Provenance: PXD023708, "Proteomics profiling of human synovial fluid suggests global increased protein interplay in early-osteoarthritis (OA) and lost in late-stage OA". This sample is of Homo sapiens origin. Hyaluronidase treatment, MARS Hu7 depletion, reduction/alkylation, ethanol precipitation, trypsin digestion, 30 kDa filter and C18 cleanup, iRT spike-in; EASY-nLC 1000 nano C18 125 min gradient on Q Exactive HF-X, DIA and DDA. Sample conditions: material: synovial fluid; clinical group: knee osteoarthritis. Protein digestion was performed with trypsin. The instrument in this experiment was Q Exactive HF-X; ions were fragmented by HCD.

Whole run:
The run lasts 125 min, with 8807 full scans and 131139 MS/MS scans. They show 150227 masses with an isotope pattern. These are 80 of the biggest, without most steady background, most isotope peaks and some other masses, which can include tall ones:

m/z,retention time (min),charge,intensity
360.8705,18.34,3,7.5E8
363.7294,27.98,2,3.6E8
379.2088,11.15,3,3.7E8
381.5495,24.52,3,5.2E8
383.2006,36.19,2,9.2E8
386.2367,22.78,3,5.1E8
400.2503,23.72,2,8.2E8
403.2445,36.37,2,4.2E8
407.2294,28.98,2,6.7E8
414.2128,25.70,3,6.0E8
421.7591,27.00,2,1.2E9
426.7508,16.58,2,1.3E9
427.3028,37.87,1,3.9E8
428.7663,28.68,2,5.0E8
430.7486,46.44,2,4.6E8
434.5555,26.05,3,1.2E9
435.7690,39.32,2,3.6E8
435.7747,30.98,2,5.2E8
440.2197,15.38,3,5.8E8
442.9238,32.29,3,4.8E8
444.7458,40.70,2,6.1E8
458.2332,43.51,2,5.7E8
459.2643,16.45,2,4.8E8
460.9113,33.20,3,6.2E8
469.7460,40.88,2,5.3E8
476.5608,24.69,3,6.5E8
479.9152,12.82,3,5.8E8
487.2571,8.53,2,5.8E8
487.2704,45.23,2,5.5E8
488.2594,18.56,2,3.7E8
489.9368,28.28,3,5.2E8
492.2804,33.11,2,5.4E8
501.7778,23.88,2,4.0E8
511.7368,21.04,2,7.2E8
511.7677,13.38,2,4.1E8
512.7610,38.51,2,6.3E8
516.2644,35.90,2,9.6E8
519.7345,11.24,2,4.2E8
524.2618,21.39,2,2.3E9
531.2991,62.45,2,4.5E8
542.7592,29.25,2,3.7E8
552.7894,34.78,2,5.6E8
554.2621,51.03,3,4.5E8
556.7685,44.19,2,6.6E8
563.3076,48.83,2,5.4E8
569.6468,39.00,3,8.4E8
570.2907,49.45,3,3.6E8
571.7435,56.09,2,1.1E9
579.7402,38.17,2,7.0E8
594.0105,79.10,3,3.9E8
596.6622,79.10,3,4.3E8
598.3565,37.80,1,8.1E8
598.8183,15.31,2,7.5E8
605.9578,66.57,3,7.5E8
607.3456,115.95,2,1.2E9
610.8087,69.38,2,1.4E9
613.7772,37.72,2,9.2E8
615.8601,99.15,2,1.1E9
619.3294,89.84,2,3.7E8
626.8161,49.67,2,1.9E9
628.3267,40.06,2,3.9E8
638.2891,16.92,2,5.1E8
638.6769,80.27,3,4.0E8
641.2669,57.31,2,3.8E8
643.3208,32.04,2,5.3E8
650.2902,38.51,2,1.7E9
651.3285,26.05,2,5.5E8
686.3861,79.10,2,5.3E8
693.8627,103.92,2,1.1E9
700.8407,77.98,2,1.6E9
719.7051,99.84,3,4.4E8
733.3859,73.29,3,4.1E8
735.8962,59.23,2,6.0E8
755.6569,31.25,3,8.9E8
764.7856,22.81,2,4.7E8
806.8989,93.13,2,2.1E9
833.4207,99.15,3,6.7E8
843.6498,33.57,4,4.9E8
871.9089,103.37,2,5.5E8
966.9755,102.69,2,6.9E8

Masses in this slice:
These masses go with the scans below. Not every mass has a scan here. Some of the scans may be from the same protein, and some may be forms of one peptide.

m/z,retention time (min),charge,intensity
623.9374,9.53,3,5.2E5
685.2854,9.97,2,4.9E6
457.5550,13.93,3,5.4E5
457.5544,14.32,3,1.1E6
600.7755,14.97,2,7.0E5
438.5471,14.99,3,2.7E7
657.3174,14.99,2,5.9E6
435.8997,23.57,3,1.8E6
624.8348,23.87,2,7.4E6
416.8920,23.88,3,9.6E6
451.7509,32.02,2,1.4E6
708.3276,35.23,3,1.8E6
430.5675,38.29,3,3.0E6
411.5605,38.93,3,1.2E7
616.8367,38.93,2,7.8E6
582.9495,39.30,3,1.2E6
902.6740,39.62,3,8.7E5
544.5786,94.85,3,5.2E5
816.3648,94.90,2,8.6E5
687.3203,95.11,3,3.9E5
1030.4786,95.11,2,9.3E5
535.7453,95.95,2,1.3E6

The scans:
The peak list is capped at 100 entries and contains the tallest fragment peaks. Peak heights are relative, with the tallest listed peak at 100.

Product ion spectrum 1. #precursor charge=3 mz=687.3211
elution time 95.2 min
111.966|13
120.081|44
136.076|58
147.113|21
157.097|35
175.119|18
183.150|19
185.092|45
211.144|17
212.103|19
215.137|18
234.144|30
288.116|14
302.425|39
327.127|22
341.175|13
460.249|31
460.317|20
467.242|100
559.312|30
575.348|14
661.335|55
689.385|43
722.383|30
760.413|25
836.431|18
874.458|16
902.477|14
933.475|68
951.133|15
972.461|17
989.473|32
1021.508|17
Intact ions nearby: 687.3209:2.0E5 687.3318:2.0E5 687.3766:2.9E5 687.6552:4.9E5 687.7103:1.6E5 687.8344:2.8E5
Peptide candidates:
1. ADTGISSEFYDNANDLLSK (secure)
Assignments:
y1	147.113
y2	234.144
y4	460.317
y5	575.348
y6	689.385
y7	760.413
y8	874.458
y9	989.473
b3	288.116
y9-NH3	972.461
b4-H2O	327.127
imm. F	120.081
imm. Y	136.076

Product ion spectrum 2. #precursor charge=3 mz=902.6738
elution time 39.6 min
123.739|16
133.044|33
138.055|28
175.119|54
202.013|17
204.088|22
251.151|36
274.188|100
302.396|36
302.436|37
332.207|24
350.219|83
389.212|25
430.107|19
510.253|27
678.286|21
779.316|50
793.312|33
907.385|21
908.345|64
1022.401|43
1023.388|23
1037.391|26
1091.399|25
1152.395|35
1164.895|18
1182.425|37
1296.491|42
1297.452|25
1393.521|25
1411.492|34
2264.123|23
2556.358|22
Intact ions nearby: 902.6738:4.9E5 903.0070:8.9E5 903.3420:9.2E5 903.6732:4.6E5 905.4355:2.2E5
Peptide candidates:
1. HLVC[+57.0215]N[-17.0265]GDQDC[+57.0215]LDGSDEDDC[+57.0215]EDVR (favoured)
Assignments:
y1	175.119
y2	274.188
y3	389.212
y5	678.286
y6	793.312
y7	908.345
y8	1037.391
y9	1152.395
y12	1411.492
b2	251.151
b3	350.219
b4	510.253
b7	779.316
b8	907.385
b9	1022.401
b10	1182.425
b3-H2O	332.207
b12-NH3	1393.521
imm. C(cam)	133.044

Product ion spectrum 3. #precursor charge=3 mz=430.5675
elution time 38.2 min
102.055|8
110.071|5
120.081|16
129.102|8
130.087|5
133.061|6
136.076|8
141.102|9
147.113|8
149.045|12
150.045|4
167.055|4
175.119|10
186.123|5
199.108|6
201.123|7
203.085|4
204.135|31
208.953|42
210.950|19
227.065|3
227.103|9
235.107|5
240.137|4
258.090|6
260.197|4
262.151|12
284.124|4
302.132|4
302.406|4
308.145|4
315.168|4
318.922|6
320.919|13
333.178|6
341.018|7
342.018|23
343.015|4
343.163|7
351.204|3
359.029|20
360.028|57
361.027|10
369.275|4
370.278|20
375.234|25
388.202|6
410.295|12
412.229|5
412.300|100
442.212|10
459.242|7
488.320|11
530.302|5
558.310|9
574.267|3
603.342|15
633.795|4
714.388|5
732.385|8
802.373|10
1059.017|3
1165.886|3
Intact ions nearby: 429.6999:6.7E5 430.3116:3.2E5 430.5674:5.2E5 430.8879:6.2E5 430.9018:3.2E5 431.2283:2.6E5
Peptide candidates:
1. K[+57.0215]AMAVEDIISR (favoured)
2. [+57.0215]-KAMAVEDIISR (outside chance)
The doubt is over which residue is modified.
Assignments for the first candidate:
y1	175.119
y2	262.151
y3	375.234
y4	488.320
y5	603.342
y6	732.385
b3	388.202
b4	459.242
b5	558.310
b7	802.373
y6-H2O	714.388
b2-NH3	240.137
b2-H2O²⁺	120.081
b4-NH3	442.212
imm. E	102.055

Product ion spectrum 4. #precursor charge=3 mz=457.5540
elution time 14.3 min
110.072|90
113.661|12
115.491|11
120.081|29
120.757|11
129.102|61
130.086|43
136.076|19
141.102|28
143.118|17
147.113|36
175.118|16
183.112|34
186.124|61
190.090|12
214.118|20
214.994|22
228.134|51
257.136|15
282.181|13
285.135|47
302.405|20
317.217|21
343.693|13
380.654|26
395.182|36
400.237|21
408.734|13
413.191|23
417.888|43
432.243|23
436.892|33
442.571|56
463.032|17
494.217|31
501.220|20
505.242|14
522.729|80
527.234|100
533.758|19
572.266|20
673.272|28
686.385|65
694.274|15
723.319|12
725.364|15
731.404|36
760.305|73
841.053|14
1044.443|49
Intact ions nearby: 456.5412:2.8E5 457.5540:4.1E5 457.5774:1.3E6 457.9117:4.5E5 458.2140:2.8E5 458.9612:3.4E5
Peptide candidates:
1. INVGGGLSGDH[+57.0215]C[+57.0215]K (favoured)
Assignments:
y1	147.113
y3	501.220
y5	673.272
y6	760.305
y6²⁺	380.654
y9²⁺	494.217
y10	1044.443
y10²⁺	522.729
y11²⁺	572.266
b2	228.134
y1-H2O	129.102
y1-NH3	130.086
int. VGG	214.118
imm. H	110.072

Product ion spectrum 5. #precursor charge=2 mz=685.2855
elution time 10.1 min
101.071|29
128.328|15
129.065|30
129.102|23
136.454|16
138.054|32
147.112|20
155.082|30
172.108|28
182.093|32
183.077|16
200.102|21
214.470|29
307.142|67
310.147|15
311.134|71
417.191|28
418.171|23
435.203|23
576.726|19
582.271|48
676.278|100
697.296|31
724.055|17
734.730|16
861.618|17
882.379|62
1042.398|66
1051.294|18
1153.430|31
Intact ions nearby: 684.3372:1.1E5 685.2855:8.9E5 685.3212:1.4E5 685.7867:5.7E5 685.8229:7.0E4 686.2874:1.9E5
Peptide candidates:
1. QAQC[+57.0215]GQDFQC[+57.0215]K (secure)
Assignments:
y1	147.112
y2	307.142
y3	435.203
y4	582.271
y5	697.296
y7	882.379
y8	1042.398
b2	200.102
y1-H2O	129.102
y3-H2O	417.191
y3-NH3	418.171
y9-NH3	1153.430
y9-H2O²⁺	576.726
b2-H2O	182.093
b2-NH3	183.077
b3-H2O	310.147
b3-NH3	311.134
a1	101.071
a2	172.108
precursor-H2O²⁺	676.278

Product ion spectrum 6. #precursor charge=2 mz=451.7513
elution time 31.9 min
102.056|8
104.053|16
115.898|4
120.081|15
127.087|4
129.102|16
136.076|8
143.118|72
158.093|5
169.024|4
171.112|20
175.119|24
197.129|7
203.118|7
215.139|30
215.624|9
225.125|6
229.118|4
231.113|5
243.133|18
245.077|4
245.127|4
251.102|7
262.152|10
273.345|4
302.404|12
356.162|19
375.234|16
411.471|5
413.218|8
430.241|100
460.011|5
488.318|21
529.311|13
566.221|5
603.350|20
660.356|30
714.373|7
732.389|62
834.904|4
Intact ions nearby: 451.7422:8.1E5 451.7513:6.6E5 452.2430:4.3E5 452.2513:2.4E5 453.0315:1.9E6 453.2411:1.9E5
Peptide candidates:
1. AVEDIISR (secure)
Assignments:
y1	175.119
y2	262.152
y3	375.234
y4	488.318
y5	603.350
y6	732.389
b2	171.112
y1-NH3	158.093
y2-NH3	245.127
y6-H2O	714.373
a2	143.118
int. VE	229.118
int. ED	245.077
imm. E	102.056

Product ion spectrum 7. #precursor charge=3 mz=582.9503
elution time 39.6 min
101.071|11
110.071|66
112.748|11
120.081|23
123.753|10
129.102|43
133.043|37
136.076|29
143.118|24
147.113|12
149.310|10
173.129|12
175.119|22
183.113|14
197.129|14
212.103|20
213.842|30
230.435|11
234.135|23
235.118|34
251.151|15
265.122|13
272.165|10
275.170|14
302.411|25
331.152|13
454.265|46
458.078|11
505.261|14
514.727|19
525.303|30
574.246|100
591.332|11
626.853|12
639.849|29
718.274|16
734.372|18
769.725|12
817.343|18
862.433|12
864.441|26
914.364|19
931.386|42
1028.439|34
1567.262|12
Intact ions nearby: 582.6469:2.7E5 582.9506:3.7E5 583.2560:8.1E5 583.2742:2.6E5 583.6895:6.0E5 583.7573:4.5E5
Peptide candidates:
1. [+26.0157]-LGSLGAAC[+57.0215]EQTQTEGAK (probable)
Assignments:
y1	147.113
y3	275.170
y5	505.261
y7	734.372
y8	862.433
b2	197.129
b5	454.265
b6	525.303
y1-H2O	129.102
imm. Q	101.071
imm. C(cam)	133.043

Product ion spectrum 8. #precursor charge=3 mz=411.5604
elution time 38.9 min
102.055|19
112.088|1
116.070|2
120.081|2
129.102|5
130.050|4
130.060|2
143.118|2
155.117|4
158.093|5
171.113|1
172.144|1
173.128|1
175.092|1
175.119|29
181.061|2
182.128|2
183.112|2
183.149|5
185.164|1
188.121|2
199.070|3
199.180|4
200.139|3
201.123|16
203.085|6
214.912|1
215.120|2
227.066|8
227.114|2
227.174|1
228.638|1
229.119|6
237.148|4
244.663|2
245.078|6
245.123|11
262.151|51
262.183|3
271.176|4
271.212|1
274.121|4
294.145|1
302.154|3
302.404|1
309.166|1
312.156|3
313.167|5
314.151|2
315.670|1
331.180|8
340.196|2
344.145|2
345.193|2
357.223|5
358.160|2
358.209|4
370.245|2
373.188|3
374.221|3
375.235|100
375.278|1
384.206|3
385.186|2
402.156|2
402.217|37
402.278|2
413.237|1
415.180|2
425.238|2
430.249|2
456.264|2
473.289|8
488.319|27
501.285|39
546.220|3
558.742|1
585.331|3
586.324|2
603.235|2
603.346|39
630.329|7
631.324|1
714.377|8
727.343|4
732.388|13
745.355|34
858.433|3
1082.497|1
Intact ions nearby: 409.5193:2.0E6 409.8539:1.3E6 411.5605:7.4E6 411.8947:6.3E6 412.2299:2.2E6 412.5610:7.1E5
Relative to scan 6, this peptide measures about 330.17 Da heavier. Shared peaks include scan 6's y1, y2, y3, y4, y5 and y6. Shifted by that mass: scan 6's b2 to 501.285 (b5 here).
Peptide candidates:
1. KAMAVEDIISR (secure)
Assignments:
y1	175.119
y2	262.151
y3	375.235
y3²⁺	188.121
y4	488.319
y4²⁺	244.663
y5	603.346
y6	732.388
b2	200.139
b3	331.180
b4	402.217
b5	501.285
b6	630.329
b6²⁺	315.670
b7	745.355
b8	858.433
y1-NH3	158.093
y2-NH3	245.123
y3-H2O	357.223
y3-NH3	358.209
y5-H2O	585.331
y5-NH3	586.324
y6-H2O	714.377
b2-H2O	182.128
b2-NH3	183.112
b3-H2O	313.167
b3-NH3	314.151
b4-H2O	384.206
b4-NH3	385.186
b7-H2O	727.343
a2	172.144
a4	374.221
a5	473.289
int. AV-CO	143.118
int. AV	171.113
int. IS-CO	173.128
int. AM-CO	175.092
int. II-CO	199.180
int. IS	201.123
int. AM	203.085
int. ED-H2O	227.066
int. II	227.174
int. VE	229.119
int. ED	245.078
int. AMA	274.121
int. MAV	302.154
int. VED	344.145
int. EDI	358.160
int. AMAV	373.188
int. AVED	415.180
imm. E	102.055
imm. R-NH3	112.088

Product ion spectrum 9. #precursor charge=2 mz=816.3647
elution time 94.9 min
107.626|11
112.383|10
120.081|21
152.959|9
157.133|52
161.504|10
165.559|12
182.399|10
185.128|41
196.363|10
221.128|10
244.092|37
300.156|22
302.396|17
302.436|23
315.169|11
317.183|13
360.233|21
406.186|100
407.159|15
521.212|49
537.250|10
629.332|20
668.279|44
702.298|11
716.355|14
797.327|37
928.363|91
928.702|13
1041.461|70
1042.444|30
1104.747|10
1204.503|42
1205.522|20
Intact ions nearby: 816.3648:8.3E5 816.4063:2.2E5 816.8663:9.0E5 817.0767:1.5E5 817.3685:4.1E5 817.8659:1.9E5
Peptide candidates:
1. ALDQYLMEFN[+0.9840]AC[+57.0215]R (secure)
Assignments:
y3	406.186
y4	521.212
y5	668.279
y6	797.327
y7	928.363
y9	1204.503
b2	185.128
b3	300.156
a2	157.133
int. DQ	244.092
int. DQY	407.159
imm. F	120.081

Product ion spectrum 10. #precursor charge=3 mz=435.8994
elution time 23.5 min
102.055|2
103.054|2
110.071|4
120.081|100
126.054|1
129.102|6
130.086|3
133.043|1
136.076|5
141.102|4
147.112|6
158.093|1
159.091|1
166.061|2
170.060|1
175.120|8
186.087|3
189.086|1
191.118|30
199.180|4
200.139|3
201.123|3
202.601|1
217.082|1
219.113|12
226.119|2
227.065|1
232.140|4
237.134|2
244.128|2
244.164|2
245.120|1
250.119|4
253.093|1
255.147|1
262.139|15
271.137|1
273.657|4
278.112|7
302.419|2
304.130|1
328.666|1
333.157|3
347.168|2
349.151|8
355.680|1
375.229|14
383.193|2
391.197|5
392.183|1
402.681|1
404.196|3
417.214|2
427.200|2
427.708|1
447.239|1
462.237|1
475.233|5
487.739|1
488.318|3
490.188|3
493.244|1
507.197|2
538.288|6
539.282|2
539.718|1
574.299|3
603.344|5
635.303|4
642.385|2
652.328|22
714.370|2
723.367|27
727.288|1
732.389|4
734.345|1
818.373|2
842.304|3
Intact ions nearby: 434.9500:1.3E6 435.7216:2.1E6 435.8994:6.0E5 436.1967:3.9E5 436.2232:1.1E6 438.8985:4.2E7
Against scan 8, this peptide measures about 73.02 Da heavier. The peaks in common include scan 8's y1, y3, y4, y5 and y6. Moved by the same mass: that scan's b3 to 404.196, b4 to 475.233, b5 to 574.299, b7 to 818.373.
Peptide candidates:
1. K[+57.0215]AM[+15.9949]AVEDIISR (uncertain)
Assignments:
y1	175.120
y3	375.229
y4	488.318
y5	603.344
y6	732.389
b3	404.196
b3²⁺	202.601
b4	475.233
b5	574.299
b7	818.373
y1-NH3	158.093
y2-NH3	245.120
y6-H2O	714.370
b2-H2O²⁺	120.081
a4	447.239
imm. E	102.055

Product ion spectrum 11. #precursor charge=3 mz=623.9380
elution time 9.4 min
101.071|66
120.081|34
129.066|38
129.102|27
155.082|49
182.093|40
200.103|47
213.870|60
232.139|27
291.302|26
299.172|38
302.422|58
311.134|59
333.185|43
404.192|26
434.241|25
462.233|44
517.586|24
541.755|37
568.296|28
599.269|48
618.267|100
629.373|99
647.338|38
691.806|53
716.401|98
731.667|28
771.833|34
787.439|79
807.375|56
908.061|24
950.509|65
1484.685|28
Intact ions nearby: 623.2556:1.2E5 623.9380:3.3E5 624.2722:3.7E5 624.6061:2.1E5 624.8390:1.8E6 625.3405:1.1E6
Relative to scan 5, this peptide measures about 500.24 Da heavier. Shared peaks include scan 5's b2. Shifted by that mass: that scan's y1 to 647.338 (y5 here), y2 to 807.375 (y6 here).
Peptide candidates:
1. QAQC[+57.0215]GQDFQC[+57.0215]K[+57.0215]ETGR (favoured)
Assignments:
y2	232.139
y3	333.185
y4	462.233
y5	647.338
y6	807.375
y6²⁺	404.192
y8²⁺	541.755
y9²⁺	599.269
y11²⁺	691.806
y12²⁺	771.833
b2	200.103
b2-H2O	182.093
b3-NH3	311.134
a1	101.071
precursor-NH3³⁺	618.267
imm. F	120.081

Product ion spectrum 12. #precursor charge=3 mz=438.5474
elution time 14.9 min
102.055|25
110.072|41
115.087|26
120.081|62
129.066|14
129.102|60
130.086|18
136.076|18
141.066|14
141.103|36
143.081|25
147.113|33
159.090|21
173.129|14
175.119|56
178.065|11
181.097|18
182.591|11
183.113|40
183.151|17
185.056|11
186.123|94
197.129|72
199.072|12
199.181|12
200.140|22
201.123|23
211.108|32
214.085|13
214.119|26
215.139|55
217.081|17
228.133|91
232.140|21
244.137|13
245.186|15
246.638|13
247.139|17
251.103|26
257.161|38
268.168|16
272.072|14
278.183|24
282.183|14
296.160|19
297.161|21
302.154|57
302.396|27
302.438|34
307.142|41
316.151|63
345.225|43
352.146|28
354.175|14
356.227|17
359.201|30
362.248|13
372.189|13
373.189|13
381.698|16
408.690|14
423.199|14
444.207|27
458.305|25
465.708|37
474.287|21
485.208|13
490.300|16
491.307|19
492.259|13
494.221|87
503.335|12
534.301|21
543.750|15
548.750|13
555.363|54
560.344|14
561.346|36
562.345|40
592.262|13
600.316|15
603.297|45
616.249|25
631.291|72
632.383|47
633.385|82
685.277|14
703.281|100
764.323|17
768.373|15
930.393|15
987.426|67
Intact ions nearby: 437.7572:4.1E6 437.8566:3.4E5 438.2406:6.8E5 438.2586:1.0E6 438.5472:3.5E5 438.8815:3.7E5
Peptide candidates:
1. INVGGGLSGDHC[+57.0215]K (secure)
Assignments:
y1	147.113
y2	307.142
y3	444.207
y5	616.249
y6	703.281
y6²⁺	352.146
y7²⁺	408.690
y9	930.393
y9²⁺	465.708
y10	987.426
y10²⁺	494.221
y11²⁺	543.750
b2	228.133
y1-H2O	129.102
y1-NH3	130.086
y6-H2O	685.277
y10-H2O²⁺	485.208
y12-NH3²⁺	592.262
b2-NH3	211.108
a2	200.140
int. VGG	214.119
imm. H	110.072

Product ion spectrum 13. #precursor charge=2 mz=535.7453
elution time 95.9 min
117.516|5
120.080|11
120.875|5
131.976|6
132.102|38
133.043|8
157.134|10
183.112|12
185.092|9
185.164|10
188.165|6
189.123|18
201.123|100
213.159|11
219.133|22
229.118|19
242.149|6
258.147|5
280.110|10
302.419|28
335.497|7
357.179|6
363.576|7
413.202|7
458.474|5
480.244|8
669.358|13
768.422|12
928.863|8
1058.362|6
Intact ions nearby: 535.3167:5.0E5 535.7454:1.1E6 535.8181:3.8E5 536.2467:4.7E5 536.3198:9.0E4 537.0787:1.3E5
Peptide candidates:
1. DITTC[+57.0215]FGGSL (favoured)
Assignments:
y1	132.102
y2	219.133
y5	480.244
b2	229.118
y3-H2O	258.147
b4-H2O	413.202
a2	201.123
imm. F	120.080
imm. C(cam)	133.043

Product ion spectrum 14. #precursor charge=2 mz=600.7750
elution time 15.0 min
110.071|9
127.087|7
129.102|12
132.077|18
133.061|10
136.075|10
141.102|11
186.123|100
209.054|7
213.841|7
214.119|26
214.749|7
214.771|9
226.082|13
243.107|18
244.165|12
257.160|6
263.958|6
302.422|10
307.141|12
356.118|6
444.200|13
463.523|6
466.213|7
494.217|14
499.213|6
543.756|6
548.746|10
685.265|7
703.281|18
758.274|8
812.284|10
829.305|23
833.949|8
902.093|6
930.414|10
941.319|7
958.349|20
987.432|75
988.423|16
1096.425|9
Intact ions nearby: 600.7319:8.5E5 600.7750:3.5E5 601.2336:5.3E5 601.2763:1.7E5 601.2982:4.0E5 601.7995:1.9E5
Compared with scan 12, this peptide measures about 113.08 Da lighter. The two peak together, so the shorter may have broken off the longer in the ion source. The peaks in common include that scan's y2, y3, y6, y9, y10, y10²⁺ and y11²⁺.
Peptide candidates:
1. NVGGGLSGDHC[+57.0215]K (secure)
Assignments:
y2	307.141
y3	444.200
y6	703.281
y9	930.414
y10	987.432
y10²⁺	494.217
y11²⁺	543.756
b2	214.119
y1-H2O	129.102
y6-H2O	685.265
a2	186.123
imm. H	110.071

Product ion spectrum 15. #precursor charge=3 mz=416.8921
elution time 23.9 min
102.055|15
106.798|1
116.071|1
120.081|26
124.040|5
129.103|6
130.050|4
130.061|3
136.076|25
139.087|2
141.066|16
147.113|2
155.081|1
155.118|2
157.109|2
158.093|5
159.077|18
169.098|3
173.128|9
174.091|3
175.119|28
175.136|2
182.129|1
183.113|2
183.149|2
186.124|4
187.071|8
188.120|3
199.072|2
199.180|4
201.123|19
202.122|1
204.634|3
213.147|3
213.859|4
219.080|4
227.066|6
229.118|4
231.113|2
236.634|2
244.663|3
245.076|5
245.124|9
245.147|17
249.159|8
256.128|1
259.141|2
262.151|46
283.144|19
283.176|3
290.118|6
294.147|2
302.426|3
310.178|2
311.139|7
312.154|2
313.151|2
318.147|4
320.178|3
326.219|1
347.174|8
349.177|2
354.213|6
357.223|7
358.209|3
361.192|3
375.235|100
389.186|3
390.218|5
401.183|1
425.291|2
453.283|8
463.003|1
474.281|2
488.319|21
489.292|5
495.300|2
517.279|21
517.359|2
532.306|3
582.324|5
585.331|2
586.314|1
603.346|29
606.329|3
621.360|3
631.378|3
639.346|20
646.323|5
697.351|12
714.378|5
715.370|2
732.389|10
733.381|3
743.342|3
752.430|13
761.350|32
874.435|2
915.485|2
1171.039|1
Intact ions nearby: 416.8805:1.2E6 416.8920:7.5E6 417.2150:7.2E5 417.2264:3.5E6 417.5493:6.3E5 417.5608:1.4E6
Compared with scan 8, this peptide measures about 16.00 Da heavier. Recurring here: that scan's y1, y2, y3, y3²⁺, y4, y4²⁺, y5 and y6. Shifted by that mass: scan 8's b3 to 347.174, b5 to 517.279, b6 to 646.323, b7 to 761.350, b8 to 874.435.
Peptide candidates:
1. KAM[+15.9949]AVEDIISR (secure)
Assignments:
y1	175.119
y2	262.151
y3	375.235
y3²⁺	188.120
y4	488.319
y4²⁺	244.663
y5	603.346
y6	732.389
b3	347.174
b3²⁺	174.091
b5	517.279
b5²⁺	259.141
b6	646.323
b7	761.350
b8	874.435
y1-H2O	157.109
y1-NH3	158.093
y2-NH3	245.124
y3-H2O	357.223
y3-NH3	358.209
y5-H2O	585.331
y5-NH3	586.314
y6-H2O	714.378
b2-H2O	182.129
b2-NH3	183.113
b3-CH4SO	283.176
b4-CH4SO	354.213
b4-NH3	401.183
b5-CH4SO	453.283
b6-CH4SO	582.324
b7-CH4SO	697.351
b7-H2O	743.342
int. IS-CO	173.128
int. IS	201.123
int. AM[+15.9949]	219.080
int. ED-H2O	227.066
int. VE	229.118
int. ED	245.076
int. AM[+15.9949]A	290.118
int. M[+15.9949]AV	318.147
int. AM[+15.9949]AV	389.186
imm. E	102.055

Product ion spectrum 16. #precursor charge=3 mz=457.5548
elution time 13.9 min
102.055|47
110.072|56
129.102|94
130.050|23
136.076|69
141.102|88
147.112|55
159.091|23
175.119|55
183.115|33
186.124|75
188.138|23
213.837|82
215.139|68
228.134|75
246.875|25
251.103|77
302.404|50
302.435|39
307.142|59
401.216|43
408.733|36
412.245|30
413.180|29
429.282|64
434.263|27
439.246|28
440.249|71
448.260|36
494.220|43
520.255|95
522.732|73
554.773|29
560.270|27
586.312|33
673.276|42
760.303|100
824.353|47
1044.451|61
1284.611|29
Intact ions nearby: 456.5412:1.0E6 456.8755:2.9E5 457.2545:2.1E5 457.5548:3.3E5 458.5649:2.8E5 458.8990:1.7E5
Compared with scan 12, this peptide measures about 57.02 Da heavier. Recurring here: that scan's b2, y1 and y2. Shifted by that mass, divided by the ion's charge: scan 12's y5 to 673.276, y6 to 760.303, y9²⁺ to 494.220, y10 to 1044.451, y10²⁺ to 522.732.
Peptide candidates:
1. INVGGGLSGDH[+57.0215]C[+57.0215]K (favoured)
2. INVGGGLSGD[+57.0215]HC[+57.0215]K (outside chance)
The doubt is over which residue is modified.
Assignments for the first candidate:
y1	147.112
y2	307.142
y5	673.276
y6	760.303
y9²⁺	494.220
y10	1044.451
y10²⁺	522.732
b2	228.134
y1-H2O	129.102
imm. H	110.072

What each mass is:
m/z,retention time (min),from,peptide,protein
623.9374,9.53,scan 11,QAQC[+57.0215]GQDFQC[+57.0215]K[+57.0215]ETGR (uncertain),"C8A, if the peptide is right"
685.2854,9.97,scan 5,QAQC[+57.0215]GQDFQC[+57.0215]K,C8A
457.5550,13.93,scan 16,INVGGGLSGDH[+57.0215]C[+57.0215]K (uncertain),"C8A, if the peptide is right"
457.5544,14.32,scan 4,INVGGGLSGDH[+57.0215]C[+57.0215]K (uncertain),"C8A, if the peptide is right"
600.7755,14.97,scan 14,NVGGGLSGDHC[+57.0215]K,C8A
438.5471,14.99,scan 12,INVGGGLSGDHC[+57.0215]K,C8A
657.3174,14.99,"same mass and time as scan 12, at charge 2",INVGGGLSGDHC[+57.0215]K,C8A
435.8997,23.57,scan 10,K[+57.0215]AM[+15.9949]AVEDIISR (uncertain),"C8A, if the peptide is right"
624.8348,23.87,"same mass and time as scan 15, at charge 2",KAM[+15.9949]AVEDIISR,C8A
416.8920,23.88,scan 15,KAM[+15.9949]AVEDIISR,C8A
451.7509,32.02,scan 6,AVEDIISR,C8A
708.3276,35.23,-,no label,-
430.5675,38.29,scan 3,K[+57.0215]AMAVEDIISR (site uncertain),C8A
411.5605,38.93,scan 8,KAMAVEDIISR,C8A
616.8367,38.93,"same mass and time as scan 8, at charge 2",KAMAVEDIISR,C8A
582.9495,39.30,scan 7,[+26.0157]-LGSLGAAC[+57.0215]EQTQTEGAK,C8A
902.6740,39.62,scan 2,HLVC[+57.0215]N[-17.0265]GDQDC[+57.0215]LDGSDEDDC[+57.0215]EDVR (uncertain),"C8A, if the peptide is right"
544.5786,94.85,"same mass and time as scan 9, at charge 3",ALDQYLMEFN[+0.9840]AC[+57.0215]R,C8A
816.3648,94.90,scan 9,ALDQYLMEFN[+0.9840]AC[+57.0215]R,C8A
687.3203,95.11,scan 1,ADTGISSEFYDNANDLLSK,C8A
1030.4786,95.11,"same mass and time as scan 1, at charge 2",ADTGISSEFYDNANDLLSK,C8A
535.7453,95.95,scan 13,DITTC[+57.0215]FGGSL (uncertain),"C8A, if the peptide is right"

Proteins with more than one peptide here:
- Scans 1, 3, 5, 6, 7, 8, 9, 12, 14 and 15: 8 peptides of Complement component C8 alpha chain (C8A, P07357). These scans cover residues 93-103, 221-239, 388-400, 412-422, 486-498 and 521-537 of its 584 residues. Scans 2, 4, 10, 11, 13 and 16 may belong here too.